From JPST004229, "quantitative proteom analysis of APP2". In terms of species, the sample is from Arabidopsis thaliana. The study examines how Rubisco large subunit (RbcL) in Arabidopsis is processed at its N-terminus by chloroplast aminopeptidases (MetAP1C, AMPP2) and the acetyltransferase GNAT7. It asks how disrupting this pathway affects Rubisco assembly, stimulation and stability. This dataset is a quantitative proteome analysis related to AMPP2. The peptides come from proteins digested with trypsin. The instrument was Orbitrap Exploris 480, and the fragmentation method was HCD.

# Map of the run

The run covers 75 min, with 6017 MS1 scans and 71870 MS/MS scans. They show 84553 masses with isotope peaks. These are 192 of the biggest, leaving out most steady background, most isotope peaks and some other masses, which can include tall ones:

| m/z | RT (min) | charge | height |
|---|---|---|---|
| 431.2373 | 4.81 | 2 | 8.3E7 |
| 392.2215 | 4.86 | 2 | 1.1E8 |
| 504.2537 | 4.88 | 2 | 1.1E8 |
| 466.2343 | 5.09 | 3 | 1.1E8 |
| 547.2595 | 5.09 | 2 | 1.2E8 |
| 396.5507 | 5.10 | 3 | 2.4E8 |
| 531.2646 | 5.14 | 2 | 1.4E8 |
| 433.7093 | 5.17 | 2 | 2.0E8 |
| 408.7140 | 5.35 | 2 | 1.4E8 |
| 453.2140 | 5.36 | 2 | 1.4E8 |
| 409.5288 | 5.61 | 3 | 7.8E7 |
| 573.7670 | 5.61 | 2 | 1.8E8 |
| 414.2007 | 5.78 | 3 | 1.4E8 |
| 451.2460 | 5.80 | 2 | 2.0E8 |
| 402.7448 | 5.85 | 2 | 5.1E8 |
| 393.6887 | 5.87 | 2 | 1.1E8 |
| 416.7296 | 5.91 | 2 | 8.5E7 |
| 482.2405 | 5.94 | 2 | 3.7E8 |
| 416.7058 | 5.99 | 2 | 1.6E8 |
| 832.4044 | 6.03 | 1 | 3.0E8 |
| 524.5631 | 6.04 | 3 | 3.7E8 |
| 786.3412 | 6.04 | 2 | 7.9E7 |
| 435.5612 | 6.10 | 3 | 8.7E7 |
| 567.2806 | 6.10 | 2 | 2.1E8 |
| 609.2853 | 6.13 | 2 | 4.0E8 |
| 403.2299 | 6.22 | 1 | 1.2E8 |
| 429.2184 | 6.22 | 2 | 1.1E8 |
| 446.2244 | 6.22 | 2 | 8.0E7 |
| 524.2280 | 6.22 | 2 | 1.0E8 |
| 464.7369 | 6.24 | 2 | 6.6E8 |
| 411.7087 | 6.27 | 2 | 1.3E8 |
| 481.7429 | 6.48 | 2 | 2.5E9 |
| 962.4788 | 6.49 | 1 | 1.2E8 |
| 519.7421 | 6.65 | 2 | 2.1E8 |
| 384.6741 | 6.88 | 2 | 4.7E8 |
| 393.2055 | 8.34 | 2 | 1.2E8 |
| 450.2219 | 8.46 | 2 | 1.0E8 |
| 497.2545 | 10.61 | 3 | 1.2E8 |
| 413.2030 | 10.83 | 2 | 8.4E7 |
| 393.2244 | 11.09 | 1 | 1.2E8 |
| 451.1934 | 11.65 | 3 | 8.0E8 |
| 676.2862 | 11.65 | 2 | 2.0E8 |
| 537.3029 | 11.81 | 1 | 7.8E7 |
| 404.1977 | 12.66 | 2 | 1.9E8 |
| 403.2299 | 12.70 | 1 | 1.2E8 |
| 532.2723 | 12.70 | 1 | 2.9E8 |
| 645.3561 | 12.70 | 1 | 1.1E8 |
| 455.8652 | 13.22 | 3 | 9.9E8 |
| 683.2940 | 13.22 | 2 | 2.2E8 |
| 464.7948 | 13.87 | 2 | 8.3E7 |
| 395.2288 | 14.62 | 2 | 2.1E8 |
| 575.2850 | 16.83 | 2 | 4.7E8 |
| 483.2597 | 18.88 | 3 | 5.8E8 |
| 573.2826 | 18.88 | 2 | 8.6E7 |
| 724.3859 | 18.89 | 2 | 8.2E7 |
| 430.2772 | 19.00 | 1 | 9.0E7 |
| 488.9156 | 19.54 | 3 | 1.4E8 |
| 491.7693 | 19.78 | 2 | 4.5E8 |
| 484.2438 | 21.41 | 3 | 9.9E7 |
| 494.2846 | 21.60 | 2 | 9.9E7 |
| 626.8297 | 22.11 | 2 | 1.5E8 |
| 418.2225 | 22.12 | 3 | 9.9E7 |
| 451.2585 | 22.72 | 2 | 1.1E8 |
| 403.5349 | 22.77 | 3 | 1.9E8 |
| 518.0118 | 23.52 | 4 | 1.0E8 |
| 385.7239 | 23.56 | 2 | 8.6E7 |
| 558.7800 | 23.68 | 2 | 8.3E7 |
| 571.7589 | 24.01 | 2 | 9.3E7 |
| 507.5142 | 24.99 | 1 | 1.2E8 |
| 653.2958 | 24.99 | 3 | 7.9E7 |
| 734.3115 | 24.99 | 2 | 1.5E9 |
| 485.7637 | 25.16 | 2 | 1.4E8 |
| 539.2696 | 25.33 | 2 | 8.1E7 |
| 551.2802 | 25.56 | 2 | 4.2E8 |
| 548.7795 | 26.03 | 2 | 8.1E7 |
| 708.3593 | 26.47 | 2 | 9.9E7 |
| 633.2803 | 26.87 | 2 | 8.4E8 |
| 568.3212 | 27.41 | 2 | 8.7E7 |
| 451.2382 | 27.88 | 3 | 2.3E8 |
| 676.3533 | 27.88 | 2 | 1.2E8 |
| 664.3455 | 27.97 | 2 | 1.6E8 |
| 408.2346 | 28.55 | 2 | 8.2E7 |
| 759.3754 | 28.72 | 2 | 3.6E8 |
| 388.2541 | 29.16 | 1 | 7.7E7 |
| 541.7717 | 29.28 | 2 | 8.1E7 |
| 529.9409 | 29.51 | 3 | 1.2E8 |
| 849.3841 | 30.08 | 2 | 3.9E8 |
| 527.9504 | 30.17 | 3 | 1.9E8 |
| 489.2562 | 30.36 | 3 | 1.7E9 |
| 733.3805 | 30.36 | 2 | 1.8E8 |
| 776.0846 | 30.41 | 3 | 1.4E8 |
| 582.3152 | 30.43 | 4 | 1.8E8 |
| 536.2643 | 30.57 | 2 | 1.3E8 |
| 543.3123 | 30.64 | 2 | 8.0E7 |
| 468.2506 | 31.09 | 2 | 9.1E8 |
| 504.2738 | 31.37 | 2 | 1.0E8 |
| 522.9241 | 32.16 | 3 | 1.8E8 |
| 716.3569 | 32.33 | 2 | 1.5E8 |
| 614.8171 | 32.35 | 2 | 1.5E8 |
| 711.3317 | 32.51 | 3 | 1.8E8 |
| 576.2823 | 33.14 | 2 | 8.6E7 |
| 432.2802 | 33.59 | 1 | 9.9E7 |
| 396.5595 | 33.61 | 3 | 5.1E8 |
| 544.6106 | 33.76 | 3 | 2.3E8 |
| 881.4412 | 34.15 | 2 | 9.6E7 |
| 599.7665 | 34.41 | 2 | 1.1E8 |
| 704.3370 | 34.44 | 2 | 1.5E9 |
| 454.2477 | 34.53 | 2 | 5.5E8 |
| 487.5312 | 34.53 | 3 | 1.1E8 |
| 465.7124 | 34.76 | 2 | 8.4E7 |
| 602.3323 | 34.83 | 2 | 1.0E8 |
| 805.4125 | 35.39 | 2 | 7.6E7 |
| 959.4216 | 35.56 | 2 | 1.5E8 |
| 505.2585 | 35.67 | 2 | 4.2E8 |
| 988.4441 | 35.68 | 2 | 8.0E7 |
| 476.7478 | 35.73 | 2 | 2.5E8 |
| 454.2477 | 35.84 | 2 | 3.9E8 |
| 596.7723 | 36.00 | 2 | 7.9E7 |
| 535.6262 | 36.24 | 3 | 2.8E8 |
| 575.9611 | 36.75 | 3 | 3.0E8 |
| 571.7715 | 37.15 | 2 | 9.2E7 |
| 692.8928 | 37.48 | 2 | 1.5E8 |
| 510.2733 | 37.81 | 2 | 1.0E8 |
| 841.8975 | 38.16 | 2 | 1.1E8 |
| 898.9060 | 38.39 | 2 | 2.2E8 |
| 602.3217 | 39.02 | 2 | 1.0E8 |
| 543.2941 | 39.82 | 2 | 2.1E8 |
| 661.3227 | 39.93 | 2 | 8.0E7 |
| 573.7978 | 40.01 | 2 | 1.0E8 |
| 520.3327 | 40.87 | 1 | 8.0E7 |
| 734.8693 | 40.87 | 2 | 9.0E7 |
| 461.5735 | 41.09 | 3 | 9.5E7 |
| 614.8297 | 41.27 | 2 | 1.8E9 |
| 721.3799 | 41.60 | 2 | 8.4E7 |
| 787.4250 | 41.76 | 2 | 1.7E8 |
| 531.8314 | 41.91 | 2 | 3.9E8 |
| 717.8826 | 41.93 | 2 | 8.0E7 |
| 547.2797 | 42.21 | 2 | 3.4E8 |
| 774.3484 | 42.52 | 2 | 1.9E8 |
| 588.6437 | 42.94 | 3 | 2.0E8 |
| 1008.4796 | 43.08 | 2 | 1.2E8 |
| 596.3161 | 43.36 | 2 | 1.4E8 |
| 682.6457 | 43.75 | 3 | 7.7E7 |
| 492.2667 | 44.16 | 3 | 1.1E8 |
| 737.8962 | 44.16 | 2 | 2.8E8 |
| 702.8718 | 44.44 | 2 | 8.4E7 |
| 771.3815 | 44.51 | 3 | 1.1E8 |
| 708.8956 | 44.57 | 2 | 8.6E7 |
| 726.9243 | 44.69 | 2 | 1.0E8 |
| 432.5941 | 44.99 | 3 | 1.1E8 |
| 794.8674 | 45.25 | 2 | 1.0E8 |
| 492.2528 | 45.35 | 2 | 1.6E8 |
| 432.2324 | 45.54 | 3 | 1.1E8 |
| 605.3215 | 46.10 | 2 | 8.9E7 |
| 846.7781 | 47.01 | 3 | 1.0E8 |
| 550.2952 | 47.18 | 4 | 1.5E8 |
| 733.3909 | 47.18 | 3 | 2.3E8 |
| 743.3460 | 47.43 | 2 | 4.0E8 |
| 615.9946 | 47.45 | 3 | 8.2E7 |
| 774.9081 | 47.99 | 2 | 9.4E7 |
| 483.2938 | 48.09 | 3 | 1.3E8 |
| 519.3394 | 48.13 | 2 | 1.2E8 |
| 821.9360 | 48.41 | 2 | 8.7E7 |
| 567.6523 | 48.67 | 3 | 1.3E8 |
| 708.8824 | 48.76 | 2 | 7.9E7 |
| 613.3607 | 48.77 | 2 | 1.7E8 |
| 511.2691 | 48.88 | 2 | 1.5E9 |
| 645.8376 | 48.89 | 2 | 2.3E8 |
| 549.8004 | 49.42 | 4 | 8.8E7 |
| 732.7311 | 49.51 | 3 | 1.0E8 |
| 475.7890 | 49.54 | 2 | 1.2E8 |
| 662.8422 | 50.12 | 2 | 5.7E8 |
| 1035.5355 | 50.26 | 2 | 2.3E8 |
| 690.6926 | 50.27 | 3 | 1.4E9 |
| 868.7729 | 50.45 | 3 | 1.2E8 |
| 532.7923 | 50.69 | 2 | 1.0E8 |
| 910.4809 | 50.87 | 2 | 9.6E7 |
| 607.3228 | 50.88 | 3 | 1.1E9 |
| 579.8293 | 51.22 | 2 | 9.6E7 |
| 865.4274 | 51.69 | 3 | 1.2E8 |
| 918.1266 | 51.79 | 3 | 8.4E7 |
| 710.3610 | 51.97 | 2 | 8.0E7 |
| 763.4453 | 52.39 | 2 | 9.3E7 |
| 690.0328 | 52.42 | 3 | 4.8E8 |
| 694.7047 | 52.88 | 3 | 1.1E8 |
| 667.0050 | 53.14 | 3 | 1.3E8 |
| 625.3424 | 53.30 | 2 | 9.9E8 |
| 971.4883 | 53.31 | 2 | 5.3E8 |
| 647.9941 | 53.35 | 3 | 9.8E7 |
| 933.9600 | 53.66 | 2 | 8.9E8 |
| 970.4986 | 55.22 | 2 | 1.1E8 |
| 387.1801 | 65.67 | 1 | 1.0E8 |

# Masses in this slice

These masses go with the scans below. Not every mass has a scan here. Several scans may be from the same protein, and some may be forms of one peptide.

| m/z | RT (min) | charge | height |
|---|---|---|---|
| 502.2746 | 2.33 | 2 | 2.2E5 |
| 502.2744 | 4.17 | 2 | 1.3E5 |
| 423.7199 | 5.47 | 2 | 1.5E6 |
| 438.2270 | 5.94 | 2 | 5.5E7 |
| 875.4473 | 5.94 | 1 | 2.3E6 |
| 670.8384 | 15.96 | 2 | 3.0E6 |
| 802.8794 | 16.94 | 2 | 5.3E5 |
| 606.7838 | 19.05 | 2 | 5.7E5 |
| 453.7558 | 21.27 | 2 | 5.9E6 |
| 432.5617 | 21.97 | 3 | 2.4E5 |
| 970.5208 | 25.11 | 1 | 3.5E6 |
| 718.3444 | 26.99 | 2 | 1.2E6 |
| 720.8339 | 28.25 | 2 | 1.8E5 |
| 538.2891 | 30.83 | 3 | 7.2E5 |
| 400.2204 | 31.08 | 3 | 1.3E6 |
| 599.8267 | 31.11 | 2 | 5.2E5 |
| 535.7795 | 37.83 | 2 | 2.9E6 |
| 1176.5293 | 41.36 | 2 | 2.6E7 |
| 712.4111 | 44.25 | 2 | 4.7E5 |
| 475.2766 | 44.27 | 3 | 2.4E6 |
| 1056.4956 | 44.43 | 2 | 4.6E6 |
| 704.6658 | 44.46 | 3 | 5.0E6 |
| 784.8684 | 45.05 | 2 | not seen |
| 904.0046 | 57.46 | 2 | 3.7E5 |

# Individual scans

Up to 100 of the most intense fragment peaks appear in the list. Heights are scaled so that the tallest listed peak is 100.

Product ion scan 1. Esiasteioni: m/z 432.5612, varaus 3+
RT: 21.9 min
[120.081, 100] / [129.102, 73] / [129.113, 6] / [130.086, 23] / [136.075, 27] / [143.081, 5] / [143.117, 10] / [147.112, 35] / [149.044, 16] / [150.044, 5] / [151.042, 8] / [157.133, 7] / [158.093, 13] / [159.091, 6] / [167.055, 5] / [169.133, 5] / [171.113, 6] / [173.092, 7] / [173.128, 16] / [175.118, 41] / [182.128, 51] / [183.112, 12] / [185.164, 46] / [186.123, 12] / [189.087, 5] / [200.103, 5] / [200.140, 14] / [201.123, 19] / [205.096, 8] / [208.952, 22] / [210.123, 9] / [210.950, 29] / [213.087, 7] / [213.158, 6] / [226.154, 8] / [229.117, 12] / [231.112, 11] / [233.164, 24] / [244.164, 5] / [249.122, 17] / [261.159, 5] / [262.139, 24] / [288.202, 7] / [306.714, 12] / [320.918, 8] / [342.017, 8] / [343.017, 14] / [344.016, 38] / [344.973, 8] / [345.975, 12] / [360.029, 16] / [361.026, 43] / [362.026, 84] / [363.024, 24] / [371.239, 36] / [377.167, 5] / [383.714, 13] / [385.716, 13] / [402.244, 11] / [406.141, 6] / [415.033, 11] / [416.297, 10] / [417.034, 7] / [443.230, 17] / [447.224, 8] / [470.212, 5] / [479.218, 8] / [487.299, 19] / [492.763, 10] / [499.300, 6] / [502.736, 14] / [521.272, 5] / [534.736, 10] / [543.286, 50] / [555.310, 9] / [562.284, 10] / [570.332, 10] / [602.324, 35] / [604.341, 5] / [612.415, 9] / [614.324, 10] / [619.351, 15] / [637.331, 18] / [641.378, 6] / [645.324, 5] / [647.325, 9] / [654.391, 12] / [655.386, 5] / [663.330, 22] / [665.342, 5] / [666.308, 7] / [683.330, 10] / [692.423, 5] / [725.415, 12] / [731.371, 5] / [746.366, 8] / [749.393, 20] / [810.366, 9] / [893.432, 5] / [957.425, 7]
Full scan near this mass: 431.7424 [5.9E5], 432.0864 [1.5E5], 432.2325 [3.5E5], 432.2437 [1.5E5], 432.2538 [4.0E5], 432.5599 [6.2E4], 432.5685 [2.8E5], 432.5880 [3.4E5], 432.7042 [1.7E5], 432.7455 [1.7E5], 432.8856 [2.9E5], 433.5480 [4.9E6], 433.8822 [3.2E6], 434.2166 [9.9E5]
Peak labels: y1 +R (175.118), y4 +VAG (402.244), y6 +PD (614.324), y7++ +R (385.716), y8++ +D (443.230), y9++ +V (492.763), y10++ +T (543.286), y1-NH3 (158.093), a2 (183.112), immonium R (129.113)
Peptide matches:
1) (pyro)-QVTVDRPDVAGR	high
Likely co-fragmented peptide: KPTVEVAAQPVR (3+), giving b2 (226.154), y3 (371.239), y4 (499.300), b5 (555.310), y5 (570.332), b7 (725.415)

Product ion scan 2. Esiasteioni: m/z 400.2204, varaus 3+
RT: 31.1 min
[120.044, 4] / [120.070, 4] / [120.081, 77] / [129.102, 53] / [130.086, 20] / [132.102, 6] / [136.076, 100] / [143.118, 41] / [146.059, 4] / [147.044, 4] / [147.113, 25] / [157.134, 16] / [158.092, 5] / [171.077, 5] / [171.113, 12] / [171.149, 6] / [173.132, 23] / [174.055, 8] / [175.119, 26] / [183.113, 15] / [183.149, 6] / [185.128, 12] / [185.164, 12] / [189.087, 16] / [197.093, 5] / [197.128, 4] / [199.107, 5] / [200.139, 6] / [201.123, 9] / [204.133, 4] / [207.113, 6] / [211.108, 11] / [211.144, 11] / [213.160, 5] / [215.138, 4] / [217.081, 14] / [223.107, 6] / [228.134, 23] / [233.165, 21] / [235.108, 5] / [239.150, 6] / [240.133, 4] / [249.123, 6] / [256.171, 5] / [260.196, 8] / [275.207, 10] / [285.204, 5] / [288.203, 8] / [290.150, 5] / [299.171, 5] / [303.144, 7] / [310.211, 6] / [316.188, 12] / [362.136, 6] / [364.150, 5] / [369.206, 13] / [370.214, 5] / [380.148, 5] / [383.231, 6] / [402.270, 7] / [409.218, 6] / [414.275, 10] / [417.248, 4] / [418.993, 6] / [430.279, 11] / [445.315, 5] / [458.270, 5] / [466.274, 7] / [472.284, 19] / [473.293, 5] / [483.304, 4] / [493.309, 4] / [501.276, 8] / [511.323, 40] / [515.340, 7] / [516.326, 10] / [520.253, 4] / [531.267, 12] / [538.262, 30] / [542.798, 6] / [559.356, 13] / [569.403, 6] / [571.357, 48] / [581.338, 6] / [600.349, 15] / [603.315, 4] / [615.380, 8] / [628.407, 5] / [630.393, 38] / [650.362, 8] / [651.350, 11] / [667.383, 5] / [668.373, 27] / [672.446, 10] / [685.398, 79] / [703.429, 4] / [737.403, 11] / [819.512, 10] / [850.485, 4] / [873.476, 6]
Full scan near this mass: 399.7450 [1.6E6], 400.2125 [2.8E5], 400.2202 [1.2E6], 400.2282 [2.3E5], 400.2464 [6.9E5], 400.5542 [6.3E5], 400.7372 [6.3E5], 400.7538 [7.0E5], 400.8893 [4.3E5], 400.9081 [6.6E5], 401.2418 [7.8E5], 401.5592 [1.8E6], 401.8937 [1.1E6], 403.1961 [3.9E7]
Peak labels: y1 +K (147.113), y2 +K (275.207), y4 +AV (445.315), y5 +N (559.356), y6 +L (672.446), y7 +F (819.512), b3 +YSE (380.148), y1-H2O (129.102), y1-NH3 (130.086), y8-NH3++ (466.274), b3-H2O (362.136), a2 (223.107), internal-LNA (299.171), internal-SEF (364.150), immonium F (120.081), immonium Y (136.076)
Peptide matches:
1) YSEFLNAVKK	very high

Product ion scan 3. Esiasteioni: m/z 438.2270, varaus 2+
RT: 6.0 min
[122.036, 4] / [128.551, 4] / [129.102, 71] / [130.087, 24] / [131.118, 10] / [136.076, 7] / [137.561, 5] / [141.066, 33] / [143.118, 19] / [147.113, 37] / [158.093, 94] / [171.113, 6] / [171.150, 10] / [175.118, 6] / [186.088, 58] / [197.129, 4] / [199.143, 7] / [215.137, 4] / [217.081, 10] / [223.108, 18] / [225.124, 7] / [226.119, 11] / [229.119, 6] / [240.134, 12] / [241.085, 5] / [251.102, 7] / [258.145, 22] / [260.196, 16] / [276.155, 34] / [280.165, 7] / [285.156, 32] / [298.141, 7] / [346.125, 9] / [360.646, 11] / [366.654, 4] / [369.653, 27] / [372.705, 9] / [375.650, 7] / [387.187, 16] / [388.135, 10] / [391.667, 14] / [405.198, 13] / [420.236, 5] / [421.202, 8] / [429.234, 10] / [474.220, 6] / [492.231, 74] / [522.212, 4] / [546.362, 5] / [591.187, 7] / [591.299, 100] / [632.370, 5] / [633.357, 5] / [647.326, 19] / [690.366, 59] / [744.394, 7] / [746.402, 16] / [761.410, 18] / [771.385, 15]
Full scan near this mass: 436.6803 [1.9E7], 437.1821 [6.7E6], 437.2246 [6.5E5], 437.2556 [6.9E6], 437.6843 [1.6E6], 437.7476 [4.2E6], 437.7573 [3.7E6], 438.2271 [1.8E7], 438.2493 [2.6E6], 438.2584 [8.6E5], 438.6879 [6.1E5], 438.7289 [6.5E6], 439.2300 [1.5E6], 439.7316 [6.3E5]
Peak labels: y1 +K (147.113), y2 +E (276.155), y3 +E (405.198), y4 +S (492.231), y5 +V (591.299), y6 +V (690.366), y7 +A (761.410), b2 +NA (186.088), b3 +V (285.156), y1-H2O (129.102), y1-NH3 (130.087), y2-H2O (258.145), y3-H2O (387.187), y4-H2O (474.220), a2 (158.093), internal-AV-CO (143.118), internal-AV (171.113), internal-VV-CO (171.150), internal-VV (199.143), internal-SE (217.081), internal-SEE (346.125)
Peptide matches:
1) NAVVSEEK	very high

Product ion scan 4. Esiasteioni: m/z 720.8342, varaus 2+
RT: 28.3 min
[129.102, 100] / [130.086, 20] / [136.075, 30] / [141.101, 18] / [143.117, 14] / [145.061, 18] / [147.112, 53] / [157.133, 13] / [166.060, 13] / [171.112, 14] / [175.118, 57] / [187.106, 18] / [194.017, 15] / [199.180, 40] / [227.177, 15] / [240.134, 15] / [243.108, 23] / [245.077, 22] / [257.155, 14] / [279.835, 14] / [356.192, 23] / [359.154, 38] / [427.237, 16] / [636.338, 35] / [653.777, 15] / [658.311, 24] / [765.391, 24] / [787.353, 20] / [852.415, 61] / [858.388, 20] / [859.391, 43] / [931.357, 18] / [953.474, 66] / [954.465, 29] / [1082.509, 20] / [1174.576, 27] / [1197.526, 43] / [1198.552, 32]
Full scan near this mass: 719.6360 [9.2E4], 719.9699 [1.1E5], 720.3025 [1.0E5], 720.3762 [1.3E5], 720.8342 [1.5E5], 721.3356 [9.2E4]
Peak labels: y1 +R (175.118), y6 (636.338), y7 +E (765.391), y8 +S (852.415), y9 +T (953.474), y10 +E (1082.509), y11 +D (1197.526), b2 +SG (145.061), b4 +VD (359.154), b10-H2O (931.357)
Peptide matches:
1) SGVDETSESGAFVR	very high

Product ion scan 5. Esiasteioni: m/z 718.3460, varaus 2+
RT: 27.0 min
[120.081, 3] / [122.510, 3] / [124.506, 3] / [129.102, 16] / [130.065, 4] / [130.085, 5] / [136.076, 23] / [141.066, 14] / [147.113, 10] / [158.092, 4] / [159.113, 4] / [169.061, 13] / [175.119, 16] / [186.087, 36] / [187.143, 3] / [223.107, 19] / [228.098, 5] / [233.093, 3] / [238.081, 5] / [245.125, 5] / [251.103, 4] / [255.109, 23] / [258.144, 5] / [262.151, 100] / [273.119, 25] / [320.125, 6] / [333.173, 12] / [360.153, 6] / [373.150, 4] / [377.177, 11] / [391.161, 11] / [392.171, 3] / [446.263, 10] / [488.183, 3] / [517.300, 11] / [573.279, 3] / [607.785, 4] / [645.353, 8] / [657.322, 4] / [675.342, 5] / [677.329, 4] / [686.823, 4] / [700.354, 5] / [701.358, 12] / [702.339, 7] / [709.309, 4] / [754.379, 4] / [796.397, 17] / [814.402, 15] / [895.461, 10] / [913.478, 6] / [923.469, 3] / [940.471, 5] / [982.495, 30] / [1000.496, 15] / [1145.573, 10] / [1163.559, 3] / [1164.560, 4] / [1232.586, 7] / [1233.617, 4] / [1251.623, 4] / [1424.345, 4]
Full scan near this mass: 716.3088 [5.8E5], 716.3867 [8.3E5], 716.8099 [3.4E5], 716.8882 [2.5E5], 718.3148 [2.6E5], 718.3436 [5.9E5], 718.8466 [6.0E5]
Peak labels: none
Peptide matches: no confident match

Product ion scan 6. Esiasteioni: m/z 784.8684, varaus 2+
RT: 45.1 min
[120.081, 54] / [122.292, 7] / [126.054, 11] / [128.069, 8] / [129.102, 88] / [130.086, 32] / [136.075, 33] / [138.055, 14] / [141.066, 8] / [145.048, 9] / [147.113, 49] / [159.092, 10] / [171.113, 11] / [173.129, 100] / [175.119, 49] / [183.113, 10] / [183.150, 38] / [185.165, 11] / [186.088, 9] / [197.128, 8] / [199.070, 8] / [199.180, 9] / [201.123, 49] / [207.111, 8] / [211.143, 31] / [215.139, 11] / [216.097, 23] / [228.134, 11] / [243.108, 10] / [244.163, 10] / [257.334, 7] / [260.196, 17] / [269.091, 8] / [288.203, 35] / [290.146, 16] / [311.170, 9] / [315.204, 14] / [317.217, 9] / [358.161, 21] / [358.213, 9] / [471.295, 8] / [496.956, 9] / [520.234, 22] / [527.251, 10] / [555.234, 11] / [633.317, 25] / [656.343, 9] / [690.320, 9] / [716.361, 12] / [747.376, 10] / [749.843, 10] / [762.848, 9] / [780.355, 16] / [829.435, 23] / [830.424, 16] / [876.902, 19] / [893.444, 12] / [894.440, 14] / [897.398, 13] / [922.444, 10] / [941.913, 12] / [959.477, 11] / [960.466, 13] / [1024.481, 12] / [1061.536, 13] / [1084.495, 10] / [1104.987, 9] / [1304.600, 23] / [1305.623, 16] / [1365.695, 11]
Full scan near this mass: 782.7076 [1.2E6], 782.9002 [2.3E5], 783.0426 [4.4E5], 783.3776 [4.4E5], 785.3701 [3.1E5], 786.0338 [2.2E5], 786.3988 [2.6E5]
Peak labels: y1 +R (175.119), y2 +D (290.146), y4 +TE (520.234), y5 +L (633.317), y6 +M(ox) (780.355), y7 +L (893.444), y8 +M (1024.481), b2 +TV (201.123), y6-CH4SO (716.361), y9-CH4SO (1061.536), b2-H2O (183.113), b5-H2O (527.251), a2 (173.129)
Peptide matches:
1) TVENTMLM(ox)LTEDR	very high

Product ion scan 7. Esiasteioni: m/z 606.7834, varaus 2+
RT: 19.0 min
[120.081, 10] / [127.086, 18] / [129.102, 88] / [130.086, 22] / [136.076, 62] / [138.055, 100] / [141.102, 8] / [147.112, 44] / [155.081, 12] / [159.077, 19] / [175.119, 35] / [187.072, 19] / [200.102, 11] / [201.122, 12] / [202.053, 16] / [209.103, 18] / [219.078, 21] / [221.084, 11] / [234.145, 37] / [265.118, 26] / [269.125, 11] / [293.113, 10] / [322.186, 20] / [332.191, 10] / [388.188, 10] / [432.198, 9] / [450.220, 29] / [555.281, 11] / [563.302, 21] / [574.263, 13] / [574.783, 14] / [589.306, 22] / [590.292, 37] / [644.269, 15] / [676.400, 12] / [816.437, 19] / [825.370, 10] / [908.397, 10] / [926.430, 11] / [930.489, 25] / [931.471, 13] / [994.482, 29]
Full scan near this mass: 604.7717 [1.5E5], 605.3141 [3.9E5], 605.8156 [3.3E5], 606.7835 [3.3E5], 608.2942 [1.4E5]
Peak labels: y1 +K (147.112), y2 +S (234.145), y4 +SE (450.220), y5 +L (563.302), y9 (994.482), b2 +AM(ox) (219.078), y1-H2O (129.102), y1-NH3 (130.086), y9-CH4SO (930.489), b2-CH4SO (155.081), b3-CH4SO (269.125), p-CH4SO++ (574.783)
Peptide matches:
1) AM(ox)NGM(ox)LLSESK	very high

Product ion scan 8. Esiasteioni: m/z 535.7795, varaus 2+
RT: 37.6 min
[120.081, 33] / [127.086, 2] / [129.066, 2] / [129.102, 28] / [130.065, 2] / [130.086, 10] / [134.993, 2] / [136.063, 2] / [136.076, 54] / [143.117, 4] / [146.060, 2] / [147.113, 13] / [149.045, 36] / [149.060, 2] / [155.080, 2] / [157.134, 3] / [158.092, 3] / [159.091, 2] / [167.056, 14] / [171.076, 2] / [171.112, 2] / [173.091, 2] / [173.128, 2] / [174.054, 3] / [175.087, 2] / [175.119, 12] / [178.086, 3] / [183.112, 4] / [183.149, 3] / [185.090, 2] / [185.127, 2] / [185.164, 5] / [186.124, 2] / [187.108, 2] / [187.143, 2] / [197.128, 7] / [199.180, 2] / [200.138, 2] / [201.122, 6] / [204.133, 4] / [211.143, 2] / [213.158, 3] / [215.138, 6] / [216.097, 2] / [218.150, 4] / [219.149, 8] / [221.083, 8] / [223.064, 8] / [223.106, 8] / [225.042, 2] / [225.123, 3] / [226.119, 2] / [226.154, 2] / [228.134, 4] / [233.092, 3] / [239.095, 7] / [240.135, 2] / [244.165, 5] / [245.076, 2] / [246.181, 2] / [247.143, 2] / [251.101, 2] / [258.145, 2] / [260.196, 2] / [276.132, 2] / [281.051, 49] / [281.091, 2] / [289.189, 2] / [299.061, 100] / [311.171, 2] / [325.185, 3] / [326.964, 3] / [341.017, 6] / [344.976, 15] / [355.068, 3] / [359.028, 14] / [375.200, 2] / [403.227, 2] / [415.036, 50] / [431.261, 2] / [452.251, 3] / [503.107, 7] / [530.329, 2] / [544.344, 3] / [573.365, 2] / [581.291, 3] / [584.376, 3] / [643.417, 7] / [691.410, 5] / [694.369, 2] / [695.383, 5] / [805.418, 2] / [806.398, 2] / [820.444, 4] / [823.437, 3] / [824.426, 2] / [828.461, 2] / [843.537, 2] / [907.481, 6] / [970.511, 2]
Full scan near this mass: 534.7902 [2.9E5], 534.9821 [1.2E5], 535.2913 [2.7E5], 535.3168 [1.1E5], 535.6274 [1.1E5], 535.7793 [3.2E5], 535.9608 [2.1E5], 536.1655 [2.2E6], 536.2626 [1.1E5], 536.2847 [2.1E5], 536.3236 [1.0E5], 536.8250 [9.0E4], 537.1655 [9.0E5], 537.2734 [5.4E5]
Relative to scan 2, the neutral mass is about 128.09 Da lighter. The peaks in common include that scan's y1. Shifted by that mass: that scan's y5 to 431.261 (y4 here), y6 to 544.344 (y5 here), y7 to 691.410 (y6 here).
Peak labels: y1 +K (147.113), y2 +V (246.181), y4 +NA (431.261), y5 +L (544.344), y6 +F (691.410), y7 +E (820.444), y8 +S (907.481), b2 +YS (251.101), y1-H2O (129.102), y1-NH3 (130.086), b2-H2O (233.092), a2 (223.106), immonium F (120.081), immonium Y (136.076)
Peptide matches:
1) YSEFLNAVK	very high
Likely co-fragmented peptide: VFQIEYAAK (2+), giving y2 (218.150), b2 (247.143), y3 (289.189), b3 (375.200), y4 (452.251), y5 (581.291)

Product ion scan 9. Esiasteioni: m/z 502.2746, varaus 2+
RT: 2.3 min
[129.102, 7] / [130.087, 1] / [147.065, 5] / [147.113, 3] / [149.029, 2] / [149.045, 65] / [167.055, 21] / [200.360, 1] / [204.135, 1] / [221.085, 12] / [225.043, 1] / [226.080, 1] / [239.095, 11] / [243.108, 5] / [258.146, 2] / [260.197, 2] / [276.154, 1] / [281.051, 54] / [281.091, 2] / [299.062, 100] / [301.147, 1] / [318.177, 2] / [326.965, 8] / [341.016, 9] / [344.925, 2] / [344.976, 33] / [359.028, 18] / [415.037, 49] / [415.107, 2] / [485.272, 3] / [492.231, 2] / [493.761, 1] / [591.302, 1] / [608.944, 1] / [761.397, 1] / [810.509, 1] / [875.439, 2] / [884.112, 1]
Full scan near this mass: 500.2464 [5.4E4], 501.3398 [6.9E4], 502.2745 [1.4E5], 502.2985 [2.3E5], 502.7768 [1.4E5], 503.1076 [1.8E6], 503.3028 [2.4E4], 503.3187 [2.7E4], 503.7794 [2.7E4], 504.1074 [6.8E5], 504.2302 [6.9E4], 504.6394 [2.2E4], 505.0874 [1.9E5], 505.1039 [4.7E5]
Compared with scan 3, the neutral mass is about 128.10 Da heavier. The peaks in common include scan 3's y1, y2, y4, y5 and y7.
Peak labels: y1 +K (147.113), y2 +E (276.154), y4 +SE (492.231), y5 +V (591.302), y7 +AV (761.397), y8 +N (875.439), y1-H2O (129.102), y1-NH3 (130.087), y2-H2O (258.146), p-NH3++ (493.761)
Peptide matches:
1) KNAVVSEEK	high

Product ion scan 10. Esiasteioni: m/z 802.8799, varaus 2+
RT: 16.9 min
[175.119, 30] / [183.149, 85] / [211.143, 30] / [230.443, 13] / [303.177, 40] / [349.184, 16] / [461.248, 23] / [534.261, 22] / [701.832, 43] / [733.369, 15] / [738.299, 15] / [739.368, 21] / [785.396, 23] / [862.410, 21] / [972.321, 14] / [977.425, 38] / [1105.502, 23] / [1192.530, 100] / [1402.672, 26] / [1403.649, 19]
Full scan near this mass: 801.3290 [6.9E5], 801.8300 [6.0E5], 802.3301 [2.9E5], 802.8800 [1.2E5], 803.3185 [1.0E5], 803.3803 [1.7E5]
Peak labels: y1 +R (175.119), y3 +SS (349.184), y5 +GQ (534.261), y7 +AQ (733.369), y8 +E (862.410), y9 +D (977.425), y10 +Q (1105.502), y11 +S (1192.530), y13 +PI (1402.672), y13++ (701.832), internal-PI-CO (183.149), internal-PI (211.143)
Peptide matches:
1) TTPISQDEAQGQSSR	very high

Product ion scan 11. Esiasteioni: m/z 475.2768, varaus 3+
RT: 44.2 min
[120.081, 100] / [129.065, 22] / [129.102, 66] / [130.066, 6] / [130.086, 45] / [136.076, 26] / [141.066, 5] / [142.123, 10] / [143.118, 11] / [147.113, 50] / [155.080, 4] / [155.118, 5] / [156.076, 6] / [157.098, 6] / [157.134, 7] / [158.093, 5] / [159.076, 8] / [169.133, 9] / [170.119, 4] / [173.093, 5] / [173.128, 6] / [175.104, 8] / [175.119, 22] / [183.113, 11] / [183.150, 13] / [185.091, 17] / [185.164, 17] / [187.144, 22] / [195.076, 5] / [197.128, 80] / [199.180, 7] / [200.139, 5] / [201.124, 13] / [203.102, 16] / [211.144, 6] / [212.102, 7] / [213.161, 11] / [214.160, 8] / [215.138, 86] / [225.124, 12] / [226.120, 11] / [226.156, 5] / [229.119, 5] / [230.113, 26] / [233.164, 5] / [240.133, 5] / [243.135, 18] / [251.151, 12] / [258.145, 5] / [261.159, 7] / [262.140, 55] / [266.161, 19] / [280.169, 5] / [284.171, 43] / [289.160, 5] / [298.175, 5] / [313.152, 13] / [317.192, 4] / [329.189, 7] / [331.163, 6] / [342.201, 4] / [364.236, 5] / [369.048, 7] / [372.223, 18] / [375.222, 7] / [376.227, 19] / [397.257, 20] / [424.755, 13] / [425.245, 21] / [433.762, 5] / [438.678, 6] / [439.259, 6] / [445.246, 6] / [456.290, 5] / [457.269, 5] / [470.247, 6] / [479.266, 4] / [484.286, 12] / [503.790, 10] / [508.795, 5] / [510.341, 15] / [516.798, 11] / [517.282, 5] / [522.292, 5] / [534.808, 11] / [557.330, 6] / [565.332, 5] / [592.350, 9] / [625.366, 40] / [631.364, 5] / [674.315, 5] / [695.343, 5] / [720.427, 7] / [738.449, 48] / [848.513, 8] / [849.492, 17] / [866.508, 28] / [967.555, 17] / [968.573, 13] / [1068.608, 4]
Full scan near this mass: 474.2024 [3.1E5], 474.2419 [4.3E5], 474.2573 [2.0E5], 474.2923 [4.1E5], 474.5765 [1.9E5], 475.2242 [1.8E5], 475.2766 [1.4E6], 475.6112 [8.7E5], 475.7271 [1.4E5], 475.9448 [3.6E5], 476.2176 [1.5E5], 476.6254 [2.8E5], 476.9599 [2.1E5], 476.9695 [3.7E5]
Peak labels: y1 +K (147.113), y2 +H (284.171), y3 +L (397.257), y4 +I (510.341), y5 +D (625.366), y6 +I (738.449), y7 +Q (866.508), y7++ (433.762), y8 +T (967.555), y8++ (484.286), y9 +T (1068.608), y9++ (534.808), b2 +EI (243.135), b4 +IT (457.269), y1-H2O (129.102), y1-NH3 (130.086), y2-H2O (266.161), y6-H2O (720.427), y7-H2O (848.513), y7-NH3 (849.492), y7-H2O++ (424.755), y7-NH3++ (425.245), b2-H2O (225.124), b4-H2O (439.259), a2 (215.138), internal-TTQ-H2O (313.152), internal-TTQ (331.163), internal-IDI (342.201), internal-ILH (364.236), internal-DILH (479.266)
Peptide matches:
1) EIITTQIDILHK	very high

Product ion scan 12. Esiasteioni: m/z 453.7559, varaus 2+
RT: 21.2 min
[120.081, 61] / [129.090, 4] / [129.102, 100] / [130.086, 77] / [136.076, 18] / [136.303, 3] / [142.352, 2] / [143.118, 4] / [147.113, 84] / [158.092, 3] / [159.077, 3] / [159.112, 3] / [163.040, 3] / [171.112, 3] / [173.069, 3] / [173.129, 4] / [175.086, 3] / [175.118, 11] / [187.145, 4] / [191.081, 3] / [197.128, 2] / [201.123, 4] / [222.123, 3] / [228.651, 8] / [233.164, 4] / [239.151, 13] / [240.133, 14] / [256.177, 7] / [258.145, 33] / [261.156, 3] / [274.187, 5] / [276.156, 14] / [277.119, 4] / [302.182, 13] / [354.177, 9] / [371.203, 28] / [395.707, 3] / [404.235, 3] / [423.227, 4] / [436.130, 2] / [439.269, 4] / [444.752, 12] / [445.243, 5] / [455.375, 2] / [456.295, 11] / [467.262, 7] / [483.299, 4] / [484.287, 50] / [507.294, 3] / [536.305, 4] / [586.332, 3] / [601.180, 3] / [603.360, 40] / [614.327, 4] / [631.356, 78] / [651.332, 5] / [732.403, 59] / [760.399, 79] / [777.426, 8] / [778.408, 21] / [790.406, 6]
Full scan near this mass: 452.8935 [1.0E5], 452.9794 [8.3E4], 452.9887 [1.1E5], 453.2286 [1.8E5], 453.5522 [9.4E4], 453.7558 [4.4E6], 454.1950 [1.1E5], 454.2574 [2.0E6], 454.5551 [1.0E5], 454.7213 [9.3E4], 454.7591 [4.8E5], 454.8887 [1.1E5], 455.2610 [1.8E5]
Peak labels: y1 +K (147.113), y2 +E (276.156), y3 +F (423.227), y4 +L (536.305), y5 +D (651.332), b2 +VR (256.177), b3 +D (371.203), b4 +L (484.287), b5 +F (631.356), b6 +E (760.399), y1-H2O (129.102), y1-NH3 (130.086), y2-H2O (258.145), y6-NH3 (790.406), y6-NH3++ (395.707), b2-NH3 (239.151), b3-NH3 (354.177), b4-NH3 (467.262), b5-NH3 (614.327), a4 (456.295), a5 (603.360), a6 (732.403), p-H2O++ (444.752), p-NH3++ (445.243), internal-FE (277.119), immonium F (120.081)
Peptide matches:
1) VRDLFEK	very high

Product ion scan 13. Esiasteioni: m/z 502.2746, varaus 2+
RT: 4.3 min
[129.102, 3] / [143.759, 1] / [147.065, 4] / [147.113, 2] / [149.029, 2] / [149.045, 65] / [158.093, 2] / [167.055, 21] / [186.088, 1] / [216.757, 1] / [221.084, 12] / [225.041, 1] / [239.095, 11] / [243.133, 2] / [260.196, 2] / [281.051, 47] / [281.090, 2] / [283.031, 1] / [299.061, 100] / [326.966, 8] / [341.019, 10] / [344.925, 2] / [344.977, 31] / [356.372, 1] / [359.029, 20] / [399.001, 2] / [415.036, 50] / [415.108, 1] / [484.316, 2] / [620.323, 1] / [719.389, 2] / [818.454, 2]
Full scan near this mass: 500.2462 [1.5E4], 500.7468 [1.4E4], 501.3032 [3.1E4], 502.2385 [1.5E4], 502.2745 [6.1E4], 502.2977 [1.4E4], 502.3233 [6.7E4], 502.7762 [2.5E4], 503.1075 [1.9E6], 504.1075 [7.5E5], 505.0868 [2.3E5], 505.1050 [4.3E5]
Relative to scan 3, this peptide measures about 128.10 Da heavier. The peaks in common include that scan's b2 and y1. Moved by the same mass: that scan's y4 to 620.323 (y5 here), y5 to 719.389 (y6 here), y6 to 818.454 (y7 here).
Peak labels: y1 +K (147.113), y5 (620.323), y6 +V (719.389), y7 +V (818.454), b2 +NA (186.088), y1-H2O (129.102), a2 (158.093)
Peptide matches:
1) NAVVSEEKK	high

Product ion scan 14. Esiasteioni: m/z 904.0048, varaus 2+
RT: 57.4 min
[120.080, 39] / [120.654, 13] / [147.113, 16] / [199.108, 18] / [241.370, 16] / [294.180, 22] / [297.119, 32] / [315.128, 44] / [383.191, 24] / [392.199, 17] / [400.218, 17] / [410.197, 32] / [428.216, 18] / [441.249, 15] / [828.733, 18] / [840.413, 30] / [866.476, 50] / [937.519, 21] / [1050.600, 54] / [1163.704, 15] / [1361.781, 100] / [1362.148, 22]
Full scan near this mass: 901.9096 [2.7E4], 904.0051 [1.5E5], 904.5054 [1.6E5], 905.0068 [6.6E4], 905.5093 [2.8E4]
Peak labels: y1 +K (147.113), y8 (866.476), y9 +A (937.519), y10 +I (1050.600), y13 +PTI (1361.781), b4-H2O (315.128), b5-H2O (428.216), internal-PT (199.108), internal-PFF (392.199), immonium F (120.080)
Peptide matches:
1) GSSTLPTIIAPFFVAASK	high

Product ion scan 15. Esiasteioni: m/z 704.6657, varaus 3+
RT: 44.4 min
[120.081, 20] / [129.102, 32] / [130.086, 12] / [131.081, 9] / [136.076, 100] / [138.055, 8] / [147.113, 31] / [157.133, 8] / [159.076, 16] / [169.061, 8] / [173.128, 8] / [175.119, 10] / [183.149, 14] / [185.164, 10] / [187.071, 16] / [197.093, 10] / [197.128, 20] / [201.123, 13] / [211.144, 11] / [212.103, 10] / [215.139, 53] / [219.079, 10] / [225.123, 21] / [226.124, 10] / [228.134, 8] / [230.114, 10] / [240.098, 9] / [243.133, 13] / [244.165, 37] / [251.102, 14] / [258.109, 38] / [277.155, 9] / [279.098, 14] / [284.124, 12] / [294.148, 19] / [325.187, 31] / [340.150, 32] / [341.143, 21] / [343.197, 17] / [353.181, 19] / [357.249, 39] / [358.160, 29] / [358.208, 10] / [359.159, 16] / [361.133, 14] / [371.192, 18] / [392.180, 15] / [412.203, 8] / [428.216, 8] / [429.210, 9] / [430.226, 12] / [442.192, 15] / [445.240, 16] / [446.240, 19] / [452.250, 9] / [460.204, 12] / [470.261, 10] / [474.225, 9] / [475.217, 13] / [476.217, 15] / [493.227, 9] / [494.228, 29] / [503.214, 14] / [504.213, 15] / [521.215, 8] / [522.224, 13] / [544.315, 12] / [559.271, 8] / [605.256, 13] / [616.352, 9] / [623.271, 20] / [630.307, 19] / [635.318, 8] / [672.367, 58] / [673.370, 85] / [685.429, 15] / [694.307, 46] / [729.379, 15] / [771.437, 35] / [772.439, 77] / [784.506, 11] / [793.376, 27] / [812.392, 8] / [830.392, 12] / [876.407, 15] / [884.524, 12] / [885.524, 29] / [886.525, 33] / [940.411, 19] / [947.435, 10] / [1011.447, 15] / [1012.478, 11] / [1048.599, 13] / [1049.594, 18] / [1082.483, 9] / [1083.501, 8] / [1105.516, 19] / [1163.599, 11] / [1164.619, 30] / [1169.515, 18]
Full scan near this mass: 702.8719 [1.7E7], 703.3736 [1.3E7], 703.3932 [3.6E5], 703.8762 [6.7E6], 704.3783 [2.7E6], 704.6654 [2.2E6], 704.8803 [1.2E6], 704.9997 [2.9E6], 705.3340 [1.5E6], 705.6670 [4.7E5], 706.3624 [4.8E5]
Peak labels: y1 +K (147.113), y2 +M(ox) (294.148), y4 +AE (494.228), y5 +E (623.271), y6 +A (694.307), y7 +V (793.376), y8 +M(ox) (940.411), y9 +A (1011.447), y10 +A (1082.483), y11 +S (1169.515), b2 +EG (187.071), b3 +A (258.109), b4 +I (371.192), b5 +V (470.261), b9 (830.392), y1-H2O (129.102), y1-NH3 (130.086), y4-H2O (476.217), y5-CH4SO (559.271), y5-H2O (605.256), y6-CH4SO (630.307), y7-CH4SO (729.379), y8-CH4SO (876.407), y11-CH4SO (1105.516), b2-H2O (169.061), b3-H2O (240.098), b4-H2O (353.181), b5-H2O (452.250), a2 (159.076), a3 (230.114), a4 (343.197), internal-SASD (361.133)
Peptide matches:
1) EGAIVSASDISAAM(ox)VAEAEM(ox)K	very high

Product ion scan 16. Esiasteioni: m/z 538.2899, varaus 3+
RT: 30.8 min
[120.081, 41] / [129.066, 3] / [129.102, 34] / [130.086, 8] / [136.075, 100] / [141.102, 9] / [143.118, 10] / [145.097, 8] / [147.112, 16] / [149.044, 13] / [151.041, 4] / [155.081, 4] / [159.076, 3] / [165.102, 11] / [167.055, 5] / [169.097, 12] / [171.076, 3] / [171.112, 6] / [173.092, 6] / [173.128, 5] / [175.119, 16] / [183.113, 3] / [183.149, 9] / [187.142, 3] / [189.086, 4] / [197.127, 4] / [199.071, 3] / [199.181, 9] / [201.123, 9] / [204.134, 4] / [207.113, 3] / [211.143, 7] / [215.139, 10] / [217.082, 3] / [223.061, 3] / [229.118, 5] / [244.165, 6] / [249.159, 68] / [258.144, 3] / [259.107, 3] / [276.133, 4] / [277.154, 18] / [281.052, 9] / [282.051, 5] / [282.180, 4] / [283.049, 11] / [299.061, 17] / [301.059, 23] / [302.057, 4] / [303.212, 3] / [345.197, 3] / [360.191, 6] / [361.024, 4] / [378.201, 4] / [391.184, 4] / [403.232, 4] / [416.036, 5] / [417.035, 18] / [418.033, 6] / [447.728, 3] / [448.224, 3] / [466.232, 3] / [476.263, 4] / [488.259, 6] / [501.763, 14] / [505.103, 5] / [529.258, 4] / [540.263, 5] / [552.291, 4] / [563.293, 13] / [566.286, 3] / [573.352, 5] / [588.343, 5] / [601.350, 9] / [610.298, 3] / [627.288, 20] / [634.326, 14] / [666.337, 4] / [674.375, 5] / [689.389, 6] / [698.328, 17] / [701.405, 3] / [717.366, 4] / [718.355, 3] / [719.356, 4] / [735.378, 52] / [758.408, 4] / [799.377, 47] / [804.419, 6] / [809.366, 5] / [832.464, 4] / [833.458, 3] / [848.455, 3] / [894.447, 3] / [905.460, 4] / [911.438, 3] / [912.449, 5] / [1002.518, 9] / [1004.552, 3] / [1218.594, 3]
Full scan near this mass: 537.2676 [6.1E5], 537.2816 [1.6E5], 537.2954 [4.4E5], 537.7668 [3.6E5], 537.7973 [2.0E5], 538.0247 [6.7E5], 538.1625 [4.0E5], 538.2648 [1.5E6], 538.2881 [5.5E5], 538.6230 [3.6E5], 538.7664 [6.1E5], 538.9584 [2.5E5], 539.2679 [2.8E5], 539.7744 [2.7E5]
Peak labels: y1 +R (175.119), y2 +K (303.212), y5 +GEV (588.343), y6 +T (689.389), y6++ (345.197), y7 +D (804.419), y8 +T (905.460), y9 +P (1002.518), y9++ (501.763), y10++ +T (552.291), y11 +D (1218.594), y12++ +I (666.337), b2 +AP (169.097), b3 +L (282.180), a2 (141.102)
Peptide matches:
1) APLIDTPTDTGEVKR	high

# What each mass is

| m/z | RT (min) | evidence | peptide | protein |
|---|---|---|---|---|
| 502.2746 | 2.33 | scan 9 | KNAVVSEEK | FTSH5 (or a close relative) |
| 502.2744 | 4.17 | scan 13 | NAVVSEEKK | FTSH5 (or a close relative) |
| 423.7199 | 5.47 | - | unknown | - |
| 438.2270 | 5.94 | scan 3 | NAVVSEEK | FTSH5 (or a close relative) |
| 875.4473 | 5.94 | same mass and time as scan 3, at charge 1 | NAVVSEEK | FTSH5 (or a close relative) |
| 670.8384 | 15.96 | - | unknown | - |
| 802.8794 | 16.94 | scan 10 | TTPISQDEAQGQSSR | NRPB2 |
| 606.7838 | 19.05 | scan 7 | AM(ox)NGM(ox)LLSESK | AIM1 |
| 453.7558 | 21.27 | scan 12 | VRDLFEK | FTSH5 (or a close relative) |
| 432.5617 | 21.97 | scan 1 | (pyro)-QVTVDRPDVAGR | FTSH5 (or a close relative) |
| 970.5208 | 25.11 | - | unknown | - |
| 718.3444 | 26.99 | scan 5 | unknown | - |
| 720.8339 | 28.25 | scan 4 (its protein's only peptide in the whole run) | SGVDETSESGAFVR | hypothetical protein (A0A7G2FDK0) (rests on one peptide) |
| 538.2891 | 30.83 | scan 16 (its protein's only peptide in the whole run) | APLIDTPTDTGEVKR | SCPL11 (rests on one peptide) |
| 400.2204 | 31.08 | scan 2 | YSEFLNAVKK | FTSH5 (or a close relative) |
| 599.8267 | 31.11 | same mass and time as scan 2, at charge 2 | YSEFLNAVKK | FTSH5 (or a close relative) |
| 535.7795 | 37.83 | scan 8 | YSEFLNAVK | FTSH5 (or a close relative) |
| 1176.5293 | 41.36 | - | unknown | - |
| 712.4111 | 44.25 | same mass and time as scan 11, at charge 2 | EIITTQIDILHK | FTSH5 |
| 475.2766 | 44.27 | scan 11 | EIITTQIDILHK | FTSH5 |
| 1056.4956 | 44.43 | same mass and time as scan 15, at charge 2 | EGAIVSASDISAAM(ox)VAEAEM(ox)K | CHLM |
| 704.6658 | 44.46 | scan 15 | EGAIVSASDISAAM(ox)VAEAEM(ox)K | CHLM |
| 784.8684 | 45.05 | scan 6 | TVENTMLM(ox)LTEDR | CHLM |
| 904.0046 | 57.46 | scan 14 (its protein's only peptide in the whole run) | GSSTLPTIIAPFFVAASK | hypothetical protein (A0A384LJJ6) (rests on one peptide) |

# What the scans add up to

- Scans 1, 2, 3, 8, 9, 11, 12 and 13: 8 peptides of ATP-dependent zinc metalloprotease FTSH 5, chloroplastic (FTSH5, Q9FH02). These scans cover residues 126-135, 331-337, 414-425, 497-506 and 663-674 of its 704 residues. 7 of the peptides could also come from a close relative.
- Scans 6 and 15: 2 peptides of Magnesium protoporphyrin IX methyltransferase, chloroplastic (CHLM, Q9SW18). These scans cover residues 129-141 and 165-185 of its 312 residues.